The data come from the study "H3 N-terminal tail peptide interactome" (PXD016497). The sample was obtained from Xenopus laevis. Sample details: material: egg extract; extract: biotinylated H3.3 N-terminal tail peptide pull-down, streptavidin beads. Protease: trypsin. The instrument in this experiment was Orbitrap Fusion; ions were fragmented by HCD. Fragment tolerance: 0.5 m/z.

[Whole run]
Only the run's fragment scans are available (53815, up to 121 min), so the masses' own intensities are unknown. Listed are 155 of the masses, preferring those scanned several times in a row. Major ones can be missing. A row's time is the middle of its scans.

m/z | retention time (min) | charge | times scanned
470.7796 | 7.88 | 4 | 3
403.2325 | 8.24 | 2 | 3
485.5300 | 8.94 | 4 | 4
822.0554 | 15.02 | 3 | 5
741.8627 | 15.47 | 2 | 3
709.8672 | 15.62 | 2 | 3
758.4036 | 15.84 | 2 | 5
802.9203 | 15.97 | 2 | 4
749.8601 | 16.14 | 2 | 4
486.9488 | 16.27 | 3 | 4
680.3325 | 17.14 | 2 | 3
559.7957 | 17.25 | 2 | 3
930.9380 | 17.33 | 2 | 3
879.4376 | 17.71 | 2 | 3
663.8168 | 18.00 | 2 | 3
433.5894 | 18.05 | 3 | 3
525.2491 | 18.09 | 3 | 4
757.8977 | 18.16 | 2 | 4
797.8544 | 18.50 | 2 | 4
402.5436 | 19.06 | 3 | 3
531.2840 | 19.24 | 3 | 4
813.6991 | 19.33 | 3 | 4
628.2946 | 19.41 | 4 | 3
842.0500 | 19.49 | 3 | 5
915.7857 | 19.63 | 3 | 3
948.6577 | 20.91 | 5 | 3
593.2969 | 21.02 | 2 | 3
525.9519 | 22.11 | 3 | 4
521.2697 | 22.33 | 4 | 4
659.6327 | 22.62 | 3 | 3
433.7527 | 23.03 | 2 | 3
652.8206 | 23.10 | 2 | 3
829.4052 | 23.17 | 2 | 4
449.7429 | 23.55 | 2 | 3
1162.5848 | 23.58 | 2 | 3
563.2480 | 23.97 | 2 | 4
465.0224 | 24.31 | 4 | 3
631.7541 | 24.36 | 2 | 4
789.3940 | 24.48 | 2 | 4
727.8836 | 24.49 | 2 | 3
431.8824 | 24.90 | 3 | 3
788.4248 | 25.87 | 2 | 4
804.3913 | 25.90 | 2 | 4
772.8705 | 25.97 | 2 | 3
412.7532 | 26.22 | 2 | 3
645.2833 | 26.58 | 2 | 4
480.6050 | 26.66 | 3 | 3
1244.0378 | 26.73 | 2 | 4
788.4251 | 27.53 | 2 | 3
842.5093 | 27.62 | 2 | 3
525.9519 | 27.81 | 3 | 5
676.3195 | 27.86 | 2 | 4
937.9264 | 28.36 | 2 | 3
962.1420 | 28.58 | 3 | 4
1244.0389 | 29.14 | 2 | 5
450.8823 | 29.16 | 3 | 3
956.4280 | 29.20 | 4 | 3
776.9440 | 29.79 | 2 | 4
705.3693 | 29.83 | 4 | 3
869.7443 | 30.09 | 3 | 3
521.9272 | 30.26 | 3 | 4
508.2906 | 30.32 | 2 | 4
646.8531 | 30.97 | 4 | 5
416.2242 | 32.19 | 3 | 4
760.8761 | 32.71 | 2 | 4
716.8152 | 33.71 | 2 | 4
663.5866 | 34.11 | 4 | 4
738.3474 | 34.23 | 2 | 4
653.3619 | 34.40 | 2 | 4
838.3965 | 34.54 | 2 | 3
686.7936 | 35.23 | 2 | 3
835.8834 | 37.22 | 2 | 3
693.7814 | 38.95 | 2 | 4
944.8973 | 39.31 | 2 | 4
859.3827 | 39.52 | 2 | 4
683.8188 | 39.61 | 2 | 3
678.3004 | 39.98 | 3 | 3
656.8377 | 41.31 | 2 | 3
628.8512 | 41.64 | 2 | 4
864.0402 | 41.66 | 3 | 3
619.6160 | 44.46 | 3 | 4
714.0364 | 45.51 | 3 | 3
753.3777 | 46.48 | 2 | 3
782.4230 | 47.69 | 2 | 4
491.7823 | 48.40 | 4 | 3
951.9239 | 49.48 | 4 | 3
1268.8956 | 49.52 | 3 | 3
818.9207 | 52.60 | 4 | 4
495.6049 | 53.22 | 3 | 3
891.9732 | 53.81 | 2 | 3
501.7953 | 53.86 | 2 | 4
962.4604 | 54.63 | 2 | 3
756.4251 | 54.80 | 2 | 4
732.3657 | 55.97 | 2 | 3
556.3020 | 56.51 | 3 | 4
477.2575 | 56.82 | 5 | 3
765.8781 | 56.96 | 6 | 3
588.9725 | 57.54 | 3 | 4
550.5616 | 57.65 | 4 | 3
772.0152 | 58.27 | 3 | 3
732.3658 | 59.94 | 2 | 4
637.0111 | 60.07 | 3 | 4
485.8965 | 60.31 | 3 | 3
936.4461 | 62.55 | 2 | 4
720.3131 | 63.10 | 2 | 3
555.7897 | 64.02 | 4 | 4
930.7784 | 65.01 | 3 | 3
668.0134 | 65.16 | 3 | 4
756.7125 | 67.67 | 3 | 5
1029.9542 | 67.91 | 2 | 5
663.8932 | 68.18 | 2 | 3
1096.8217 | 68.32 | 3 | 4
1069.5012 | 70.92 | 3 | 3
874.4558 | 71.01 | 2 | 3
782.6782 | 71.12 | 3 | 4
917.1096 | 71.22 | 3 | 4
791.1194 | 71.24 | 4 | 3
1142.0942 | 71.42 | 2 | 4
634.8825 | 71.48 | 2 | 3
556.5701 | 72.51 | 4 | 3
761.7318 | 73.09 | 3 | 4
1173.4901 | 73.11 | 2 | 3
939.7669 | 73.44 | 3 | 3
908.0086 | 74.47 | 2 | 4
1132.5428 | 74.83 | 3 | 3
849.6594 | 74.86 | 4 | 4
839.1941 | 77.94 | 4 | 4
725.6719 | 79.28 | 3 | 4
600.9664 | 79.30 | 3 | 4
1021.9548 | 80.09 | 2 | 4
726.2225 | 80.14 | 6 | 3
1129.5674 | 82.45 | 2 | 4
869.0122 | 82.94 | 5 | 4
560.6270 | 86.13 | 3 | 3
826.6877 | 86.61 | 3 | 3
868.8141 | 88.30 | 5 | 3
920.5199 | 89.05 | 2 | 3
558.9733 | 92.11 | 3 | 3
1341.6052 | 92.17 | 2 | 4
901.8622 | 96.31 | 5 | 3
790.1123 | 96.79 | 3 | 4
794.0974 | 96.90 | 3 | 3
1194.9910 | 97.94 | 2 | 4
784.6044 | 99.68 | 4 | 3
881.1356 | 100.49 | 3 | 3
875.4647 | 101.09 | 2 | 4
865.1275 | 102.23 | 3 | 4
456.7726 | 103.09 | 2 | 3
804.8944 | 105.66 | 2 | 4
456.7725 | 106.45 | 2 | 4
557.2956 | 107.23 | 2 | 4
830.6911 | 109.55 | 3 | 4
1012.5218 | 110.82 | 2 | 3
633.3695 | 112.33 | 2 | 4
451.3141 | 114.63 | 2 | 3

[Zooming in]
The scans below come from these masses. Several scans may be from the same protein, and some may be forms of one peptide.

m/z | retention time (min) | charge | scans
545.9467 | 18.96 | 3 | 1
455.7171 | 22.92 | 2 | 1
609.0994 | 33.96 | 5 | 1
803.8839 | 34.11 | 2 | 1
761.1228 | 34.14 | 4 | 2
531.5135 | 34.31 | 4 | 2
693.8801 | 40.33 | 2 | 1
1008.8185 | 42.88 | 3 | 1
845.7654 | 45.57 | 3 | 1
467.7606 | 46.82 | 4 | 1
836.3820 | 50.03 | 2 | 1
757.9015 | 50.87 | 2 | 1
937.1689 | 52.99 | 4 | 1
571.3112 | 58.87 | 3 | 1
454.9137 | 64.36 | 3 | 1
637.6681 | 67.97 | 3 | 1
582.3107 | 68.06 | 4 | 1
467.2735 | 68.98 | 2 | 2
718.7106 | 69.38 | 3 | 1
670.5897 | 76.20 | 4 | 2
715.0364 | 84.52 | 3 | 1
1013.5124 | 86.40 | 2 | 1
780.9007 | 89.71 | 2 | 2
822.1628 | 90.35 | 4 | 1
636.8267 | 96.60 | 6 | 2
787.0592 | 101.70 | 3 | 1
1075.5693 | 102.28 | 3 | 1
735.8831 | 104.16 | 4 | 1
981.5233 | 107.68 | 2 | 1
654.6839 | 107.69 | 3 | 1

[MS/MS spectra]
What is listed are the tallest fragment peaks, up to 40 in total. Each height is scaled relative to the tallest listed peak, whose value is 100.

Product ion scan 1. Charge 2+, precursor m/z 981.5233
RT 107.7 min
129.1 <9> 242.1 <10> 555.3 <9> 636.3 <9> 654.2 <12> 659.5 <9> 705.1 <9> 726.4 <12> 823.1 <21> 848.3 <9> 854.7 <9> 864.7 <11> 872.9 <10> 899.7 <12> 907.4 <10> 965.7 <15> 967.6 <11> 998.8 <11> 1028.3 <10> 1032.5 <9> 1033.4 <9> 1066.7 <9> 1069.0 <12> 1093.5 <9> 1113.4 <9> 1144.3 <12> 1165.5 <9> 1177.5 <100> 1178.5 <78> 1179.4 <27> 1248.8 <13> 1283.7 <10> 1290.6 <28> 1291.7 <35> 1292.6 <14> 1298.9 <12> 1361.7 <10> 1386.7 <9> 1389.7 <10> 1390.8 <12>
First choice: AGIETTVIPDAAIFAVMSR
Estimated confidence: fairly confident
Could also be: -
From: Translation initiation factor eIF2B subunit beta (eif2b2.L, A0A1L8F992)
Fragment matches: b2 = 129.1 | b3 = 242.1 | b6-H2O = 555.3 | b7-H2O = 654.2 | y9 = 965.7 | y11 = 1177.5 | y11+i = 1178.5 | y12 = 1290.6 | y13 = 1389.7

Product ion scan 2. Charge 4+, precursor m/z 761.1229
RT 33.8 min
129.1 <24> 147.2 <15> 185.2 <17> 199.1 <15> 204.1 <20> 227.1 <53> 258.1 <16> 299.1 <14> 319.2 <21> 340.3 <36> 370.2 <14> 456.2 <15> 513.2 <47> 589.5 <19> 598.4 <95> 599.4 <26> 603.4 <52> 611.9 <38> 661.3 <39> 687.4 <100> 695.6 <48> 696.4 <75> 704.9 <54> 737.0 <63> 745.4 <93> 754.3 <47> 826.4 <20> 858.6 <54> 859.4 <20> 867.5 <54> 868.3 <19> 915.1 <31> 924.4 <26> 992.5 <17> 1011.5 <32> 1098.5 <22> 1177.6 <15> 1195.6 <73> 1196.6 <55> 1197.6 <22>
First choice: QEHQRENGQDVSVPELPSGQTVIGHDGK
Estimated confidence: confident
Could also be: -
From: Apoptosis regulatory protein Siva (XELAEV_18039747mg, A0A974H8M9)
Fragment matches: y1-H2O = 129.1 | y1 = 147.2 | y2 = 204.1 | b2 = 258.1 | y3 = 319.2 | b5²⁺ = 340.3 | y4 = 456.2 | y5 = 513.2 | y12²⁺ = 598.4 | b10²⁺ = 611.9 | b11²⁺ or b5-H2O = 661.3 | b12²⁺ = 704.9 | b13²⁺ = 754.3 | y8 = 826.4 | b15-H2O²⁺ = 858.6 | b15²⁺ = 867.5 | b16-H2O²⁺ = 915.1 | b16²⁺ = 924.4 | y10 = 1011.5 | y11 = 1098.5 | y12-H2O = 1177.6 | y12 = 1195.6 | y12+i = 1196.6

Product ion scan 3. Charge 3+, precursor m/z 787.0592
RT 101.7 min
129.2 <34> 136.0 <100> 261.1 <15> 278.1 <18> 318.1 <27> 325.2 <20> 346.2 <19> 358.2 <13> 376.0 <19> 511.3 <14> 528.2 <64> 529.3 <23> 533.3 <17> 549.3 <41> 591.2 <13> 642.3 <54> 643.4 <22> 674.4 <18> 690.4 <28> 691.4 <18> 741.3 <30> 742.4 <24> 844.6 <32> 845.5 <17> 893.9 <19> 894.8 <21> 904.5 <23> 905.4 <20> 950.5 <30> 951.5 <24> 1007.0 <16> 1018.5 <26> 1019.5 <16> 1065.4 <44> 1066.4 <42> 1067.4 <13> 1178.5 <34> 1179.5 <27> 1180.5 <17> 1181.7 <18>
First choice: KIFSDVMEDLYNYVNPLNGK
Estimated confidence: confident
Could also be: -
From: Ribonucleoside-diphosphate reductase (rrm1.S, A0A8J1MGU0)
Fragment matches: y1-H2O = 129.2 | imm Y = 136.0 | y3 = 318.1 | b6²⁺ = 346.2 | y5-NH3 = 511.3 | y5 = 528.2 | y5+i = 529.3 | b9²⁺ = 533.3 | b5 or y10²⁺ = 591.2 | y6 = 642.3 | y6+i = 643.4 | b6 = 690.4 | y7 = 741.3 | y8 = 904.5 | b8 = 950.5 | y9 = 1018.5 | y9+i = 1019.5 | b9 = 1065.4 | b10 = 1178.5 | b10+i = 1179.5

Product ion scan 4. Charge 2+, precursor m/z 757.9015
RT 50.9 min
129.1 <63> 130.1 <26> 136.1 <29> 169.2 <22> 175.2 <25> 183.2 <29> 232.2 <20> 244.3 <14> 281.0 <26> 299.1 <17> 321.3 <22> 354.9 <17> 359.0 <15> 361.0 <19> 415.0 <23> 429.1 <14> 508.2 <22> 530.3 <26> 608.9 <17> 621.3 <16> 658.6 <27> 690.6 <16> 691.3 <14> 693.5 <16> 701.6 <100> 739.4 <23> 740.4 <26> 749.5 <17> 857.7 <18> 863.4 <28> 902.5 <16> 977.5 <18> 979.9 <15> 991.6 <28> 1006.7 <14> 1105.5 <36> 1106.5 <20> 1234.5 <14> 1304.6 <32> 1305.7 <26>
First choice: IPAQNQELLFEGR
Estimated confidence: confident
Could also be: -
From: Serine/threonine-protein kinase TBK1 (tbk1.S, A0A8J1MT90)
Fragment matches: y1 = 175.2 | a2 = 183.2 | y2 = 232.2 | y3 = 361.0 | y4 = 508.2 | y5 = 621.3 | y12²⁺ = 701.6 | y7 = 863.4 | y8 = 991.6 | y9 = 1105.5 | y9+i = 1106.5 | y11 = 1304.6 | y11+i = 1305.7

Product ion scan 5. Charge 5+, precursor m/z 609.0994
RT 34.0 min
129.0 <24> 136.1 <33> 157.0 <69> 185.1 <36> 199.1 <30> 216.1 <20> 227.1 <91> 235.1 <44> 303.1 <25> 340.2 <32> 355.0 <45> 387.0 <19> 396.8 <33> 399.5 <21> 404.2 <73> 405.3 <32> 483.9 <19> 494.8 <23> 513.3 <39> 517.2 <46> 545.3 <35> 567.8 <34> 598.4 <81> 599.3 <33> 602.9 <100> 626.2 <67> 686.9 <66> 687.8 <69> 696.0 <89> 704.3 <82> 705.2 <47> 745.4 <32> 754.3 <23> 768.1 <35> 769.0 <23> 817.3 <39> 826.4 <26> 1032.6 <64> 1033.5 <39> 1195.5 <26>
The same neutral mass as scan 2, in a different charge state and at about the same time. Shared peaks include that scan's b5²⁺, b13²⁺, y5, y8, y12 and y12²⁺.
First choice: QEHQRENGQDVSVPELPSGQTVIGHDGK
Estimated confidence: fairly confident
Could also be: -
From: Apoptosis regulatory protein Siva (XELAEV_18039747mg, A0A974H8M9)
Fragment matches: y1-H2O = 129.0 | b5²⁺ = 340.2 | y5 = 513.3 | y12²⁺ = 598.4 | y6 = 626.2 | b13²⁺ = 754.3 | y15²⁺ = 768.1 | y16²⁺ = 817.3 | y8 = 826.4 | y12 = 1195.5

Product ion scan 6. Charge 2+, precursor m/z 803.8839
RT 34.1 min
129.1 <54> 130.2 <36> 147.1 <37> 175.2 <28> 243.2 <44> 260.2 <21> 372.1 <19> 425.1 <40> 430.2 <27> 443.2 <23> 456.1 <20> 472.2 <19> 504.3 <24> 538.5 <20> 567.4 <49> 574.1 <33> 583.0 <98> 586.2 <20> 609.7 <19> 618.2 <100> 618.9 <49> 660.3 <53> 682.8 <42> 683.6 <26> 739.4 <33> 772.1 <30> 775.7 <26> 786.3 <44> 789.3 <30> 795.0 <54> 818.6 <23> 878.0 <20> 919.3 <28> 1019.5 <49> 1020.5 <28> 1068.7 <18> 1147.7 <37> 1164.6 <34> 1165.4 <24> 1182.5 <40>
First choice: SAEHYTETALDEIK
Estimated confidence: confident
Could also be: -
From: non-specific serine/threonine protein kinase (srpk1.S, A0A8J1MBC9)
Fragment matches: y1-H2O = 129.1 | y1 = 147.1 | y2 = 260.2 | y3-NH3 = 372.1 | b4 = 425.1 | y4 = 504.3 | b11²⁺ = 609.7 | y11²⁺ = 660.3 | y7 = 789.3 | p-H2O²⁺ = 795.0 | b8 = 919.3 | y9 = 1019.5 | y9+i = 1020.5 | y10 = 1182.5

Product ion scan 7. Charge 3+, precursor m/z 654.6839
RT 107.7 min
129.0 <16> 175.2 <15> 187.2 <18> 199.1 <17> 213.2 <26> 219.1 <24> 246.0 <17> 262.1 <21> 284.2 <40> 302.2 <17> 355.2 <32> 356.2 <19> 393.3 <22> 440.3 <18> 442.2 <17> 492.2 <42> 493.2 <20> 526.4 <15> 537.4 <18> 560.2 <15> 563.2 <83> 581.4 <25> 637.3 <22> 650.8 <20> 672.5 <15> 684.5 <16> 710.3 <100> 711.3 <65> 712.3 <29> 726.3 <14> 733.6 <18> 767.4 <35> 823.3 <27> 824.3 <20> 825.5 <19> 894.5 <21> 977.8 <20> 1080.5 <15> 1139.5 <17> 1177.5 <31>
First choice: AGIETTVIPDAAIFAVMSR
Estimated confidence: confident
Could also be: -
From: Translation initiation factor eIF2B subunit beta (eif2b2.L, A0A1L8F992)
Fragment matches: b2 = 129.0 | y1 = 175.2 | y2 = 262.1 | b8²⁺ or y3 = 393.3 | b9²⁺ = 442.2 | y4 = 492.2 | y5 = 563.2 | y12-NH3²⁺ or y12-H2O²⁺ = 637.3 | y6 = 710.3 | b8-H2O = 767.4 | y7 = 823.3 | y8 = 894.5 | y10 = 1080.5 | b12 = 1139.5 | y11 = 1177.5

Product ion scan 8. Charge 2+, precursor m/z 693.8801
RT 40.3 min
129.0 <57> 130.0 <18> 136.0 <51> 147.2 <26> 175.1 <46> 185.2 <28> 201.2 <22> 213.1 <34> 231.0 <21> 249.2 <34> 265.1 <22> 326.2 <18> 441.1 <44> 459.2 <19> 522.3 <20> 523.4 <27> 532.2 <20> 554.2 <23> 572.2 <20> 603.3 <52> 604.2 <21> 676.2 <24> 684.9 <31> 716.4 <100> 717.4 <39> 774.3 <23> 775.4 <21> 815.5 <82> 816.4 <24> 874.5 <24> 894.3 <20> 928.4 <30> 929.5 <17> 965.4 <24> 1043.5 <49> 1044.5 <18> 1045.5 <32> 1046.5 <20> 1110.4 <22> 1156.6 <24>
First choice: ETLDIVLANKDR
Estimated confidence: tentative
Could also be: ETLDLVLANKDR - tentative
The sequence fits with Ile and with Leu.
From: Ribonucleoside-diphosphate reductase (rrm1.S, A0A8J1MGU0)
Fragment matches, taking the likeliest candidate: y1 = 175.1 | b2 = 231.0 | b3-H2O = 326.2 | b4-H2O = 441.1 | b4 = 459.2 | y9²⁺ = 522.3 | y4 = 532.2 | b5-H2O = 554.2 | b5 = 572.2 | y5 = 603.3 | y5+i = 604.2 | p-H2O²⁺ = 684.9 | y6 = 716.4 | y6+i = 717.4 | y7 = 815.5 | y7+i = 816.4 | y8 = 928.4 | y8+i = 929.5 | y9 = 1043.5 | y9+i = 1044.5 | y10 = 1156.6

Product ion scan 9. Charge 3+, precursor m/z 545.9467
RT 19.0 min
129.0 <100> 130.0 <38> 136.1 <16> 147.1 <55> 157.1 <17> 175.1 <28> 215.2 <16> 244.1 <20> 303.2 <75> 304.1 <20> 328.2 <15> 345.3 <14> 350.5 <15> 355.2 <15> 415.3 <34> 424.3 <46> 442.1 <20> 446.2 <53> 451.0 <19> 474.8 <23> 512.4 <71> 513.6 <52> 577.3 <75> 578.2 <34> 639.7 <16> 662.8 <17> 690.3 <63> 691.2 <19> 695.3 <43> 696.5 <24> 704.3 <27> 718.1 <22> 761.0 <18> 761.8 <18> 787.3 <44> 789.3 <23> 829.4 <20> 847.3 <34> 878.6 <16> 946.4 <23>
First choice: EHIHSNEVIMTIGR
Estimated confidence: confident
Could also be: -
From: Translation initiation factor eIF2B subunit beta (eif2b2.L, A0A1L8F992)
Fragment matches: y1-H2O = 157.1 | y1 = 175.1 | y3-NH3 = 328.2 | y3 = 345.3 | b7-H2O²⁺ = 415.3 | b7²⁺ = 424.3 | y4 = 446.2 | y5 = 577.3 | y5+i = 578.2 | y6 = 690.3 | y6+i = 691.2 | y7 = 789.3 | b7 = 847.3 | b8 = 946.4

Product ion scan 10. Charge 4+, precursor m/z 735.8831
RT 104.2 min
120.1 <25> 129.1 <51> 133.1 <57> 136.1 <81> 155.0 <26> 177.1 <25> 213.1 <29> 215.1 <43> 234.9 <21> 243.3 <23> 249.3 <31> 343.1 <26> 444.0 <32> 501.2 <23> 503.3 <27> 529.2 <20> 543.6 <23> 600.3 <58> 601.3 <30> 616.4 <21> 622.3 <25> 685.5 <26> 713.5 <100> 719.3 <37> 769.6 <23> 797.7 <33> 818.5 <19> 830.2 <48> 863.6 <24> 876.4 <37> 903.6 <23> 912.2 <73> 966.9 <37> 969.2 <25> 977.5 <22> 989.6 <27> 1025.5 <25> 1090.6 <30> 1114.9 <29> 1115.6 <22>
First choice: RPGAFAIYLEPWHYDVFDFLDLKK
Estimated confidence: fairly confident
Could also be: -
From: a variant or close relative of Ribonucleoside-diphosphate reductase (rrm1.S, A0A8J1MGU0)
Fragment matches: imm F = 120.1 | a1 or y1-H2O = 129.1 | imm Y = 136.1 | y4 = 503.3 | b5 = 529.2 | b6 = 600.3 | b6+i = 601.3 | y5 = 616.4 | a7 = 685.5 | b7 = 713.5 | y13²⁺ = 863.6 | b8 = 876.4 | y14²⁺ = 912.2 | b9 = 989.6 | y8 = 1025.5 | a10 = 1090.6 | y17²⁺ = 1114.9

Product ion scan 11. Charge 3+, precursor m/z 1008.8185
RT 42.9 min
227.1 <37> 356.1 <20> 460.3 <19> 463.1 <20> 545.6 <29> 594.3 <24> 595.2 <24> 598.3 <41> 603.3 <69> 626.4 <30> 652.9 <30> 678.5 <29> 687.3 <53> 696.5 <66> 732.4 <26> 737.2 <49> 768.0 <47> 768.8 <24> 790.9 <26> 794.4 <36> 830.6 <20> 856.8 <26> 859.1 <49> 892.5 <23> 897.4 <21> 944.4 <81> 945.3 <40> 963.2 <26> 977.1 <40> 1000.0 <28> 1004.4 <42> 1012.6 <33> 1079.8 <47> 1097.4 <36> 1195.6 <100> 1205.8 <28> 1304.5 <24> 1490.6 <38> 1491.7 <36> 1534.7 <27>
Compared with scan 5, this peptide measures about 17.03 Da lighter. Shared peaks include scan 5's y6, y12, y12²⁺ and y15²⁺.
First choice: [Gln->pyro-Glu]-QEHQRENGQDVSVPELPSGQTVIGHDGK
Estimated confidence: fairly confident
Could also be: -
From: Apoptosis regulatory protein Siva (XELAEV_18039747mg, A0A974H8M9)
Fragment matches: y16³⁺ or b9²⁺ = 545.6 | y12²⁺ = 598.3 | b10²⁺ = 603.3 | y6 = 626.4 | b11²⁺ = 652.9 | b12²⁺ = 696.5 | y15²⁺ = 768.0 | b14²⁺ = 794.4 | b15²⁺ = 859.1 | b8-H2O = 944.4 | b8-H2O+i = 945.3 | y12 = 1195.6 | b10 = 1205.8 | b11 = 1304.5 | b13 = 1490.6 | b13+i = 1491.7 | y15 = 1534.7

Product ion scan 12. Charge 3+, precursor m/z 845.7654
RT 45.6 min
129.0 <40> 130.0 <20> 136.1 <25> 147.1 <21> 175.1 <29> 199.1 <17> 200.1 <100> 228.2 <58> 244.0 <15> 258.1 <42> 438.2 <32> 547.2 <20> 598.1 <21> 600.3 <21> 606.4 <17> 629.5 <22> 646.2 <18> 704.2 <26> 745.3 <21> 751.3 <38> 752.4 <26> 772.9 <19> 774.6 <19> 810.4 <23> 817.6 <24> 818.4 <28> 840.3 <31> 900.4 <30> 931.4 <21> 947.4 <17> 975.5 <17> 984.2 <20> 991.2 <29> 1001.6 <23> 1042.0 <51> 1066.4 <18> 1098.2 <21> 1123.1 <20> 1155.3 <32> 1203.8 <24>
First choice: NILITTNMVSSQNTANESNSLKR
Estimated confidence: fairly confident
Could also be: -
From: Transcription initiation factor TFIID subunit 9B (XELAEV_18042294mg, A0A974C3T5)
Fragment matches: y1 = 175.1 | a2 = 200.1 | b2 = 228.2 | y5-NH3 = 600.3 | y6 = 704.2 | y15²⁺ = 818.4 | y17-H2O²⁺ = 931.4 | y8 = 947.4 | y18²⁺ = 991.2 | y9-NH3 = 1001.6 | y20²⁺ = 1098.2

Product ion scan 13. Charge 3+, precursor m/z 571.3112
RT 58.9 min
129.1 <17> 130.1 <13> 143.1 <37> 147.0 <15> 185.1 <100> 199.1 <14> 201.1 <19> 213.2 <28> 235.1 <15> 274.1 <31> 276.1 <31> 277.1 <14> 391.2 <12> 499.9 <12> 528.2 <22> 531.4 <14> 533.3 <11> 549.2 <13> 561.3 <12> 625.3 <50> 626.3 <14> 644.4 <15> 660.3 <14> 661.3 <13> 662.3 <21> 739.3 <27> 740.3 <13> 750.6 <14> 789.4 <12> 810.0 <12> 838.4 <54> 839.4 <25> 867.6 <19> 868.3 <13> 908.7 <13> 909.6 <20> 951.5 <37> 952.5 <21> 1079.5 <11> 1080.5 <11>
First choice: VLSGEFQIVNPHLMK
Estimated confidence: confident
Could also be: -
From: Ribonucleoside-diphosphate reductase (rrm1.S, A0A8J1MGU0)
Fragment matches: y1-H2O = 129.1 | y1 = 147.0 | a2 = 185.1 | b2 = 213.2 | y3 = 391.2 | y4 = 528.2 | y5 = 625.3 | y5+i = 626.3 | y6 = 739.3 | y6+i = 740.3 | y13²⁺ = 750.6 | y7 = 838.4 | y7+i = 839.4 | y8 = 951.5 | y8+i = 952.5 | y9 = 1079.5

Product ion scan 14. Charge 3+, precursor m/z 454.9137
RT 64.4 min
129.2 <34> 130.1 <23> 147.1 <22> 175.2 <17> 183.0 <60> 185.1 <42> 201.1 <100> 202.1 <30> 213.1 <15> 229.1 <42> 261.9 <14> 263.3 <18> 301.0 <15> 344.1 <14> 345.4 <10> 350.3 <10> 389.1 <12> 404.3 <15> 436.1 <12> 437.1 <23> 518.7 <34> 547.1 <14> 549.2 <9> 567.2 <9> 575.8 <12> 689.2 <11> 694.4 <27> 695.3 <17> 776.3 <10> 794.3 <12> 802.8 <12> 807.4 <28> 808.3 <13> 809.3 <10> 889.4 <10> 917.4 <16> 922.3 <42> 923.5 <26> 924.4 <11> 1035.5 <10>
First choice: VLDLDLFREDK
Estimated confidence: confident
Could also be: -
From: Serine--tRNA ligase, cytoplasmic (sars1.S, A0A1L8H748)
Fragment matches: y1-H2O = 129.2 | y1 = 147.1 | a2 = 185.1 | b2 = 213.1 | y2 = 261.9 | y6²⁺ = 404.3 | y8²⁺ = 518.7 | y4 = 547.1 | y9²⁺ = 575.8 | y5 = 694.4 | y6 = 807.4 | y6+i = 808.3 | y7 = 922.3 | y7+i = 923.5 | y8 = 1035.5

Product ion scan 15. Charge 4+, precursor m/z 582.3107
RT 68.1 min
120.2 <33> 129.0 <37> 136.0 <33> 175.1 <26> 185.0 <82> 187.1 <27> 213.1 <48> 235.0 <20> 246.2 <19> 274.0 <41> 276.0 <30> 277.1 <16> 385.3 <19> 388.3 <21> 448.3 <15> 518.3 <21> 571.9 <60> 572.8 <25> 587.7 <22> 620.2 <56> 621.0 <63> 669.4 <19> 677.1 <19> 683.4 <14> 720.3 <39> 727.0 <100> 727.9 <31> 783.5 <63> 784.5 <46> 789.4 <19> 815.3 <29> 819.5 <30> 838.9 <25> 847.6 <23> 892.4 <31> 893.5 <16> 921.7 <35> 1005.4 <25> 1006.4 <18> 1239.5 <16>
Against scan 13, this peptide measures about 614.30 Da heavier. The peaks in common include scan 13's b2. Moved by the same mass: scan 13's y3 to 1005.4 (y8 here), y5 to 1239.5 (y10 here).
First choice: VLSGEFQIVNPHLMKDLTER
Estimated confidence: confident
Could also be: -
From: Ribonucleoside-diphosphate reductase (rrm1.S, A0A8J1MGU0)
Fragment matches: imm F = 120.2 | y1 = 175.1 | a2 = 185.0 | b2 = 213.1 | y4 = 518.3 | y9²⁺ = 571.9 | y10²⁺ = 620.2 | y11²⁺ = 677.1 | y12²⁺ = 727.0 | y13²⁺ or b14²⁺ = 783.5 | y14²⁺ or b15²⁺ = 847.6 | y7 = 892.4 | y7+i = 893.5 | y8 = 1005.4 | y8+i = 1006.4 | y10 = 1239.5

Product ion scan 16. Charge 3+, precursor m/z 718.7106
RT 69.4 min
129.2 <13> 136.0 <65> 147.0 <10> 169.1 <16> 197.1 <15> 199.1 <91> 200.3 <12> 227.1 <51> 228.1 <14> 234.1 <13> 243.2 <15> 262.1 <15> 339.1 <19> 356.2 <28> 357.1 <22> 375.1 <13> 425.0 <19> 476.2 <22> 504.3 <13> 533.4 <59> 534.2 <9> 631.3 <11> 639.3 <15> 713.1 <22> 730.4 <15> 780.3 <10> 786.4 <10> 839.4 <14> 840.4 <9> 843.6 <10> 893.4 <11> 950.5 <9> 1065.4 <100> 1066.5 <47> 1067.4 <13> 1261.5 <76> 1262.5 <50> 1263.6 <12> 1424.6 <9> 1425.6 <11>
First choice: IIEINFYPVPEAEYSNKK
Estimated confidence: confident
Could also be: -
From: Ribonucleoside-diphosphate reductase (rrm1.S, A0A8J1MGU0)
Fragment matches: imm Y = 136.0 | y1 = 147.0 | a2 = 199.1 | b2 = 227.1 | b3 = 356.2 | y4 = 476.2 | y9²⁺ = 533.4 | y11²⁺ = 631.3 | y5 = 639.3 | b6 = 730.4 | y13²⁺ = 786.4 | y7 = 839.4 | y7+i = 840.4 | y14²⁺ = 843.6 | b7 = 893.4 | y9 = 1065.4 | y9+i = 1066.5 | y11 = 1261.5 | y11+i = 1262.5 | y12 = 1424.6

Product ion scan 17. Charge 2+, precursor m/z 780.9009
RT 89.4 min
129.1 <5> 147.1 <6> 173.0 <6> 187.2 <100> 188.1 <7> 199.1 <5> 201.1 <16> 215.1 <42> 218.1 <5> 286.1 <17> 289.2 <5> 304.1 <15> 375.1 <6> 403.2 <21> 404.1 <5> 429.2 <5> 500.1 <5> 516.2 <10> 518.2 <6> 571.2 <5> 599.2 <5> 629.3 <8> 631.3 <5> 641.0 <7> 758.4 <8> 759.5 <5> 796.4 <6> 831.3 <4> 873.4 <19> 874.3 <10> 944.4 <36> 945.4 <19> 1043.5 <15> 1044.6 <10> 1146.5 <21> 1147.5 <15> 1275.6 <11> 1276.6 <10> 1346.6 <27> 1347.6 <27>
First choice: TIAECVADELINAAK
Estimated confidence: confident
Could also be: -
From: Small ribosomal subunit protein uS7 (rps5.S, Q7SYU3)
Fragment matches: y1-H2O = 129.1 | y1 = 147.1 | a2 = 187.2 | y2-NH3 = 201.1 | b2 = 215.1 | y2 = 218.1 | b3 = 286.1 | y3 = 289.2 | y4 = 403.2 | y4+i = 404.1 | b5-H2O = 500.1 | y5 = 516.2 | b5 = 518.2 | b6-H2O = 599.2 | y6 = 629.3 | y7 = 758.4 | y7+i = 759.5 | y8 = 873.4 | y8+i = 874.3 | y9 = 944.4 | y9+i = 945.4 | y10 = 1043.5 | y10+i = 1044.6 | y11 = 1146.5 | y11+i = 1147.5 | y12 = 1275.6 | y12+i = 1276.6 | y13 = 1346.6 | y13+i = 1347.6

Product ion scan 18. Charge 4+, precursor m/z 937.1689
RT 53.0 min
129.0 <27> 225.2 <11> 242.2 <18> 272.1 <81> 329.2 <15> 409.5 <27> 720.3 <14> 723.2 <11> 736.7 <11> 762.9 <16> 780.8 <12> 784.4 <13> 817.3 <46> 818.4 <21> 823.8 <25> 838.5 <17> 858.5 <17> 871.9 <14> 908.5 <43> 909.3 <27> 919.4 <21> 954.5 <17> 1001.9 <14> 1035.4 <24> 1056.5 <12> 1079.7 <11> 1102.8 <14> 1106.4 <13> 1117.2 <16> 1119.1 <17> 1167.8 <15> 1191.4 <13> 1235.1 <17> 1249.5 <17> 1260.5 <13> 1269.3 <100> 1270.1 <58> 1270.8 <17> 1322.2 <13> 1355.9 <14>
First choice: unassigned

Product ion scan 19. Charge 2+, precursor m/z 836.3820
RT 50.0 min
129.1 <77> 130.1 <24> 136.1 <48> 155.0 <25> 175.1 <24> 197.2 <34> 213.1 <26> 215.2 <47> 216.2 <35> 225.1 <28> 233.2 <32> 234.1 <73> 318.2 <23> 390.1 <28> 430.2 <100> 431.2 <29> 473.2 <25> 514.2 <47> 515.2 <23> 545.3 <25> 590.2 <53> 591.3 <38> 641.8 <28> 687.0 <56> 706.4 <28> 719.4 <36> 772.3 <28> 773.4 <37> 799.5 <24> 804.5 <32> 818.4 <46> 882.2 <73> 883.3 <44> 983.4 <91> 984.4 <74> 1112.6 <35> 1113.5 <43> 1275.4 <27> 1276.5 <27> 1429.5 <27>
First choice: ELGPYETYEGCPVSK
Estimated confidence: confident
Could also be: -
From: Ribonucleoside-diphosphate reductase (rrm1.S, A0A8J1MGU0)
Fragment matches: y1-H2O = 129.1 | imm Y = 136.1 | a2 = 215.2 | b2-H2O = 225.1 | y2 = 234.1 | y4 = 430.2 | y4+i = 431.2 | y6 = 590.2 | y12²⁺ = 687.0 | y13-H2O²⁺ = 706.4 | y7 = 719.4 | b7-H2O = 772.3 | y8 = 882.2 | y8+i = 883.3 | y9 = 983.4 | y10 = 1112.6 | y11 = 1275.4 | y11+i = 1276.5 | y13 = 1429.5

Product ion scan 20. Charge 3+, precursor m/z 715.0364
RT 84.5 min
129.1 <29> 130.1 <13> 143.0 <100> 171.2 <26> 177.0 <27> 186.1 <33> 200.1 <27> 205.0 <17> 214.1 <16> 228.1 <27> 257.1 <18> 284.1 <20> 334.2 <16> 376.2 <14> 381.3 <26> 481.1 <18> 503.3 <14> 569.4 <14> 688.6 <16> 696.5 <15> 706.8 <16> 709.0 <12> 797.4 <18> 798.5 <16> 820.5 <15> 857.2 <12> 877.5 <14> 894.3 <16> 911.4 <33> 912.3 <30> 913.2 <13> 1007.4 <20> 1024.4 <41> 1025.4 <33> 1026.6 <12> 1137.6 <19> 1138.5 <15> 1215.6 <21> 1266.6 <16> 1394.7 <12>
First choice: GIGFEFVQQIINSQNSPHK
Estimated confidence: confident
Could also be: -
From: MGC131374 protein (MGC147117.S, Q3KPR2)
Fragment matches: y1-H2O = 129.1 | a2 = 143.0 | b2 = 171.2 | a3 = 200.1 | b3 = 228.1 | y2 = 284.1 | y3 = 381.3 | y10²⁺ = 569.4 | y12-H2O²⁺ = 688.6 | y7 = 797.4 | y14²⁺ = 820.5 | y8-NH3 = 894.3 | y8 = 911.4 | y9-NH3 = 1007.4 | y9 = 1024.4 | y9+i = 1025.4 | y10 = 1137.6 | y10+i = 1138.5

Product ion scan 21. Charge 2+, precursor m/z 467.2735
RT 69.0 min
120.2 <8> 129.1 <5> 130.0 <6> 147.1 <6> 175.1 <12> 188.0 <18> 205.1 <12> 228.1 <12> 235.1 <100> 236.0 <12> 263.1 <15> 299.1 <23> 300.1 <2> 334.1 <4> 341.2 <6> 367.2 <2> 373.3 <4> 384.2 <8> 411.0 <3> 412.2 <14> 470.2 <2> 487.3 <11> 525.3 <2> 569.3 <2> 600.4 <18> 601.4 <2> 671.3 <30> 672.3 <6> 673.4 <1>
First choice: DFAINIIK
Estimated confidence: confident
Could also be: -
From: inorganic diphosphatase (XELAEV_18034852mg, A0A974CEN2)
Fragment matches: imm F = 120.2 | y1-H2O = 129.1 | y1-NH3 = 130.0 | y1 = 147.1 | a2 = 235.1 | b2 = 263.1 | b3 = 334.1 | y3 = 373.3 | y4-NH3 = 470.2 | y4 = 487.3 | y5 = 600.4 | y5+i = 601.4 | y6 = 671.3 | y6+i = 672.3

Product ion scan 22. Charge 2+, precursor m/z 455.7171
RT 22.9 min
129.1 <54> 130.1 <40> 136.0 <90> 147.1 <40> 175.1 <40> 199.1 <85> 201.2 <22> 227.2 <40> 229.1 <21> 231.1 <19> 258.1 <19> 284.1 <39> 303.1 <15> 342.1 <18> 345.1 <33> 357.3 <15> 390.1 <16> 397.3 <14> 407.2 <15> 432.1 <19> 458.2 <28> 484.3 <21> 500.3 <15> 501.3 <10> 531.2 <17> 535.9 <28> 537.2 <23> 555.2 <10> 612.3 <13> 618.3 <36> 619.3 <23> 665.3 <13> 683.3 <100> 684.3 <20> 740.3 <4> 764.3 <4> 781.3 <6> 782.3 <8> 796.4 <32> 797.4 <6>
First choice: [Acetyl]-SYSVEQR
Estimated confidence: fairly confident
Could also be: -
From: inorganic diphosphatase (XELAEV_18034852mg, A0A974CEN2)
Fragment matches: imm Y = 136.0 | y1 = 175.1 | y2 = 303.1 | y3 = 432.1 | y4 = 531.2 | y5 = 618.3 | y6-NH3 = 764.3 | y6 = 781.3

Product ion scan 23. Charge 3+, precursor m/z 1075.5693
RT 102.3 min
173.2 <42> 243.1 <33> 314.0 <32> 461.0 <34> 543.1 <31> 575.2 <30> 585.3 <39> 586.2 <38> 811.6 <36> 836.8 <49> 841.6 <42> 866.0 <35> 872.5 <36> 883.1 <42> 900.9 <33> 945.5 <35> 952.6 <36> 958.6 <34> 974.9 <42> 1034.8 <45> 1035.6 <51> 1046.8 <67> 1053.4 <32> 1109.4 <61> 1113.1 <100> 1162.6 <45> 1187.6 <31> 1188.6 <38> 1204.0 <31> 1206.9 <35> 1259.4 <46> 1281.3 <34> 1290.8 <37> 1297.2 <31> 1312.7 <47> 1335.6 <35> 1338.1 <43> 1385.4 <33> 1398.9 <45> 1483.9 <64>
First choice: not identified

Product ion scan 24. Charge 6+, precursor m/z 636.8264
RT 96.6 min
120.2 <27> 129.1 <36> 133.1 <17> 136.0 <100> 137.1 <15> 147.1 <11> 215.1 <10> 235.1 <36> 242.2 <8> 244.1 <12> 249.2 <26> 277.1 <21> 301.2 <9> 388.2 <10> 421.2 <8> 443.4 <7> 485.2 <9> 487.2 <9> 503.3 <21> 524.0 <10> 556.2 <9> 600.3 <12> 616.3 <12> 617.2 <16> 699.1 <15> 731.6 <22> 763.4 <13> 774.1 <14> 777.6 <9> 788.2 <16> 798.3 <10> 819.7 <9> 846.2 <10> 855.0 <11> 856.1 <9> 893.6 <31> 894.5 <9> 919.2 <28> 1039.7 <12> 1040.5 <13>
First choice: YVDQGGNKRPGAFAIYLEPWHYDVFEFLDLKK
Estimated confidence: fairly confident
Could also be: -
From: Ribonucleoside-diphosphate reductase (rrm1.S, A0A8J1MGU0)
Fragment matches: imm F = 120.2 | y1-H2O = 129.1 | imm Y = 136.0 | y1 = 147.1 | a2 = 235.1 | y3 = 388.2 | y4-H2O = 485.2 | y4 = 503.3 | y5 = 616.3 | b14²⁺ = 731.6 | y6 = 763.4 | y12²⁺ = 777.6 | b15²⁺ = 788.2 | b23³⁺ = 893.6 | y14²⁺ = 919.2 | y16²⁺ = 1040.5

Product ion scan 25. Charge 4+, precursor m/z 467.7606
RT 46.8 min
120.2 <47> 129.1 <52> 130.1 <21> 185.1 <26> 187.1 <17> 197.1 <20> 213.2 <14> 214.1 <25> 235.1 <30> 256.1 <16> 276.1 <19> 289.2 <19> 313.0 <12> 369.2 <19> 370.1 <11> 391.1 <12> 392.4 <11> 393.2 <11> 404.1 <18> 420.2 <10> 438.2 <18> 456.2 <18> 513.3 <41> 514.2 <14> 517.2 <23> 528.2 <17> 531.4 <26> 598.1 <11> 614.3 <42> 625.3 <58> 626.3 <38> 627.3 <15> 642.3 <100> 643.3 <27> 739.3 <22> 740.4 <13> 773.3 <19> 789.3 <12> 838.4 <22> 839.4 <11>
Against scan 13, this peptide measures about 156.10 Da heavier. The peaks in common include that scan's y3, y4, y5, y6 and y7. Moved by the same mass: that scan's b2 to 369.2 (b3 here).
First choice: RVLSGEFQIVNPHLMK
Estimated confidence: confident
Could also be: -
From: Ribonucleoside-diphosphate reductase (rrm1.S, A0A8J1MGU0)
Fragment matches: imm F = 120.2 | a1 = 129.1 | b3²⁺ = 185.1 | b2 = 256.1 | b3 = 369.2 | y3 = 391.1 | b4-H2O = 438.2 | b4 = 456.2 | b5 = 513.3 | b5+i = 514.2 | y4 = 528.2 | y10²⁺ = 614.3 | y5 = 625.3 | b6 = 642.3 | b6+i = 643.3 | y6 = 739.3 | y6+i = 740.4 | b7 = 789.3 | y7 = 838.4 | y7+i = 839.4

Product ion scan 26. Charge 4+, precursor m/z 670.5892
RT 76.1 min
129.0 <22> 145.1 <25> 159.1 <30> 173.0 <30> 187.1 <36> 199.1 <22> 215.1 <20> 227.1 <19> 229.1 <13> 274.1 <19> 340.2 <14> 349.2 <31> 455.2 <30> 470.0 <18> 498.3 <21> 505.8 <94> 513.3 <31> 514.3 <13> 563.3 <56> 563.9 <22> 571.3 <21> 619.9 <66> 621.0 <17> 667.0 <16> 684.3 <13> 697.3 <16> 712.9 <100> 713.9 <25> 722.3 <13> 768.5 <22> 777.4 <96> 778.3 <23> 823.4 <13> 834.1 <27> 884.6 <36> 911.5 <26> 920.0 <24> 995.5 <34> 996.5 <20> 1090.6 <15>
First choice: not identified

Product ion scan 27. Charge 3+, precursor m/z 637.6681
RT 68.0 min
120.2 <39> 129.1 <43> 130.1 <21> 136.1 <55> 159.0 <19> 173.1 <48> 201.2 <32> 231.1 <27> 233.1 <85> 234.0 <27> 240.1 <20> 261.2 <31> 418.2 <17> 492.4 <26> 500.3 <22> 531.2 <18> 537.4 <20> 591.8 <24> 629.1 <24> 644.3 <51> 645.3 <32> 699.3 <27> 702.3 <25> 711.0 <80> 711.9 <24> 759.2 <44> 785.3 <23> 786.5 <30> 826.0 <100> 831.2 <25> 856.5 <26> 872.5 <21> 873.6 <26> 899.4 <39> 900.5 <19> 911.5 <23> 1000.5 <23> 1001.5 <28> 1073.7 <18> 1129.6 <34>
First choice: LFTEYQEQLDILRDK
Estimated confidence: confident
Could also be: -
From: Protein HIRA (hira, Q8QFR2)
Fragment matches: imm F = 120.2 | y1-H2O = 129.1 | imm Y = 136.1 | a2 = 233.1 | b2 = 261.2 | y3 = 418.2 | y4 = 531.2 | y10²⁺ = 629.1 | y5 = 644.3 | y11²⁺ = 711.0 | y6 = 759.2 | y13²⁺ = 826.0 | y7 = 872.5 | y14²⁺ = 899.4 | b7 = 911.5 | y8 = 1000.5 | y9 = 1129.6

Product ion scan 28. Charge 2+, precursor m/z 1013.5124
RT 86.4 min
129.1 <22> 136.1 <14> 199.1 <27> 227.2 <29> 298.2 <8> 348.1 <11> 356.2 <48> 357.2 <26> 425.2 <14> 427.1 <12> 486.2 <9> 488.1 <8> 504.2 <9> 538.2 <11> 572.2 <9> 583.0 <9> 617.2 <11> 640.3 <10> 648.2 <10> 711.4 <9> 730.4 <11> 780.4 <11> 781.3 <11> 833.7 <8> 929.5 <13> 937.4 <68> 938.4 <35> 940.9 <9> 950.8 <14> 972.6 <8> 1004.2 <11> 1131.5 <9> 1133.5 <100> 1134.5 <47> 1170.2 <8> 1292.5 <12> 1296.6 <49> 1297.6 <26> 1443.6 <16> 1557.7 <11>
Compared with scan 16, this peptide measures about 128.10 Da lighter. Shared peaks include scan 16's b2, b3 and b6. Shifted by that mass: that scan's y4 to 348.1 (y3 here), y7 to 711.4 (y6 here), y9 to 937.4 (y8 here), y11 to 1133.5 (y10 here), y12 to 1296.6 (y11 here).
First choice: IIEINFYPVPEAEYSNK
Estimated confidence: confident
Could also be: -
From: Ribonucleoside-diphosphate reductase (rrm1.S, A0A8J1MGU0)
Fragment matches: y1-H2O = 129.1 | imm Y = 136.1 | a2 = 199.1 | b2 = 227.2 | y3 = 348.1 | b3 = 356.2 | y5 = 640.3 | y6 = 711.4 | b6 = 730.4 | y8 = 937.4 | y8+i = 938.4 | p-H2O²⁺ = 1004.2 | y10 = 1133.5 | y10+i = 1134.5 | y11 = 1296.6 | y12 = 1443.6 | y13 = 1557.7

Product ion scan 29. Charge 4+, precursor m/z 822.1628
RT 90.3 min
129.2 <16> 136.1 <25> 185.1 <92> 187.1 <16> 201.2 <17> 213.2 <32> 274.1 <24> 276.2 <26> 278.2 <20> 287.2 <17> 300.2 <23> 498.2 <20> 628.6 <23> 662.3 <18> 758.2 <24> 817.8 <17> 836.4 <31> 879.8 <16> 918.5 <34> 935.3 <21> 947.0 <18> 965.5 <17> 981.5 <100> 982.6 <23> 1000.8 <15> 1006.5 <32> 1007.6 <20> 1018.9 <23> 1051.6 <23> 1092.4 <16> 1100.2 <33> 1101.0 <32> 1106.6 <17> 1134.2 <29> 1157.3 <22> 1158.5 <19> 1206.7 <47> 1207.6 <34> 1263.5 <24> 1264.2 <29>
First choice: VLSGEFQIVNPHLMKDLTEQGLWNEEMK
Estimated confidence: fairly confident
Could also be: -
From: a variant or close relative of Ribonucleoside-diphosphate reductase (rrm1.S, A0A8J1MGU0)
Fragment matches: y1-H2O = 129.2 | a2 = 185.1 | b2 = 213.2 | y2 = 278.2 | b3 = 300.2 | y6 = 836.4 | y8 = 1006.5 | y8+i = 1007.6 | y17²⁺ = 1051.6 | y18²⁺ = 1100.2 | y19²⁺ = 1157.3 | y20²⁺ = 1206.7 | y10 or y21²⁺ = 1263.5

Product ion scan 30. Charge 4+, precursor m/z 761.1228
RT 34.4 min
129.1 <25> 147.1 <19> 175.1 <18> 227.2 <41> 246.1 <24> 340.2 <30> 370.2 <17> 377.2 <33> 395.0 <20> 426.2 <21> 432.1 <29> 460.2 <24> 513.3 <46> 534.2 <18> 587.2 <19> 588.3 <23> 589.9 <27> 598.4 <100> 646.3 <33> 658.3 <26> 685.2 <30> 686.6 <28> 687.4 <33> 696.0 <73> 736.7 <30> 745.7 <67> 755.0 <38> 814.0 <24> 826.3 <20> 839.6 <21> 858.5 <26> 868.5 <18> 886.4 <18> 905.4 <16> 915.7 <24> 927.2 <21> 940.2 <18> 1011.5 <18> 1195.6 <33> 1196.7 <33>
Same precursor as scan 2. The peaks in common include that scan's b5²⁺, y1, y5, y8, y10, y12 and y12²⁺.
First choice: QEHQRENGQDVSVPELPSGQTVIGHDGK
Estimated confidence: fairly confident
Could also be: -
From: Apoptosis regulatory protein Siva (XELAEV_18039747mg, A0A974H8M9)
Fragment matches: y1-H2O = 129.1 | y1 = 147.1 | b5²⁺ = 340.2 | b3-H2O = 377.2 | b3 = 395.0 | y5 = 513.3 | y12²⁺ = 598.4 | y22³⁺ = 745.7 | y8 = 826.3 | b15-H2O²⁺ = 858.5 | b7-NH3 = 905.4 | y10 = 1011.5 | y12 = 1195.6

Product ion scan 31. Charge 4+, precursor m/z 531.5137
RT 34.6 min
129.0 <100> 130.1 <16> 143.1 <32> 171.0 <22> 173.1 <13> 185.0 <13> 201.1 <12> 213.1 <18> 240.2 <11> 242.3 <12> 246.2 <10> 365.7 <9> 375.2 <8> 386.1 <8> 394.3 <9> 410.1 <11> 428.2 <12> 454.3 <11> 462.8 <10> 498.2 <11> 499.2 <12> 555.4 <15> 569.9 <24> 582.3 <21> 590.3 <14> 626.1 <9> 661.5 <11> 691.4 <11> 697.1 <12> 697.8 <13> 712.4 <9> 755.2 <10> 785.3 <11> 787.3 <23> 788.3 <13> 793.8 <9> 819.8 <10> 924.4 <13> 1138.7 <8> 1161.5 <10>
First choice: not identified

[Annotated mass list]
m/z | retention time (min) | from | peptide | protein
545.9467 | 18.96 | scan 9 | EHIHSNEVIMTIGR | eif2b2.L
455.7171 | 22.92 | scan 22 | [Acetyl]-SYSVEQR | inorganic diphosphatase (A0A974CEN2)
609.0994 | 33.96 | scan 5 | QEHQRENGQDVSVPELPSGQTVIGHDGK | Apoptosis regulatory protein Siva (A0A974H8M9)
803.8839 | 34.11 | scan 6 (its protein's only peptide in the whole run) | SAEHYTETALDEIK | srpk1.S (rests on one peptide)
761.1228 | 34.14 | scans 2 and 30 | QEHQRENGQDVSVPELPSGQTVIGHDGK | Apoptosis regulatory protein Siva (A0A974H8M9)
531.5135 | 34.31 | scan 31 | unlabelled | -
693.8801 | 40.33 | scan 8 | ETLDIVLANKDR (I or L uncertain) | rrm1.S
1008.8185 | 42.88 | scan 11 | [Gln->pyro-Glu]-QEHQRENGQDVSVPELPSGQTVIGHDGK | Apoptosis regulatory protein Siva (A0A974H8M9)
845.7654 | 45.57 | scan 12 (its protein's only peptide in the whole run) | NILITTNMVSSQNTANESNSLKR | Transcription initiation factor TFIID subunit 9B (A0A974C3T5) (rests on one peptide)
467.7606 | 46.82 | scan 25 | RVLSGEFQIVNPHLMK | rrm1.S
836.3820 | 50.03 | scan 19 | ELGPYETYEGCPVSK | rrm1.S
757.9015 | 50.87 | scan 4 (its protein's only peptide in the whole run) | IPAQNQELLFEGR | tbk1.S (rests on one peptide)
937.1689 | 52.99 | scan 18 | unlabelled | -
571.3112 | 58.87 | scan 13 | VLSGEFQIVNPHLMK | rrm1.S
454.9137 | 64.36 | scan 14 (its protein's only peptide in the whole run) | VLDLDLFREDK | sars1.S (rests on one peptide)
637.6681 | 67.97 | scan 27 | LFTEYQEQLDILRDK | hira
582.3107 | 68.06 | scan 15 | VLSGEFQIVNPHLMKDLTER | rrm1.S
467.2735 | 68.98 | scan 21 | DFAINIIK | inorganic diphosphatase (A0A974CEN2)
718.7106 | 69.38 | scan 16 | IIEINFYPVPEAEYSNKK | rrm1.S
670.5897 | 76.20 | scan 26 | unlabelled | -
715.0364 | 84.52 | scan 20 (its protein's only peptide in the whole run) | GIGFEFVQQIINSQNSPHK | MGC131374 protein (Q3KPR2) (rests on one peptide)
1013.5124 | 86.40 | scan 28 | IIEINFYPVPEAEYSNK | rrm1.S
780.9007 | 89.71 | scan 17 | TIAECVADELINAAK | rps5.S
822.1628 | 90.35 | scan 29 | VLSGEFQIVNPHLMKDLTEQGLWNEEMK | a variant or close relative of rrm1.S
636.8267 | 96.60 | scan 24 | YVDQGGNKRPGAFAIYLEPWHYDVFEFLDLKK | rrm1.S
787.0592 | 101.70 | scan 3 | KIFSDVMEDLYNYVNPLNGK | rrm1.S
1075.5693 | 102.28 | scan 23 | unlabelled | -
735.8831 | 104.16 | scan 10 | RPGAFAIYLEPWHYDVFDFLDLKK | a variant or close relative of rrm1.S
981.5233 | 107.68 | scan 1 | AGIETTVIPDAAIFAVMSR | eif2b2.L
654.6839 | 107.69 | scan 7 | AGIETTVIPDAAIFAVMSR | eif2b2.L

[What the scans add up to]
- Scans 1, 7 and 9: 2 peptides of Translation initiation factor eIF2B subunit beta (eif2b2.L, A0A1L8F992). These scans cover residues 157-170 and 210-228 of its 351 residues.
- Scans 3, 8, 10, 13, 15, 16, 19, 24, 25, 28 and 29: 11 peptides of Ribonucleoside-diphosphate reductase (rrm1.S, A0A8J1MGU0) or of its close relatives.
- Scans 21 and 22: 2 peptides of inorganic diphosphatase (XELAEV_18034852mg, A0A974CEN2). These scans cover residues 2-8 and 215-222 of its 289 residues.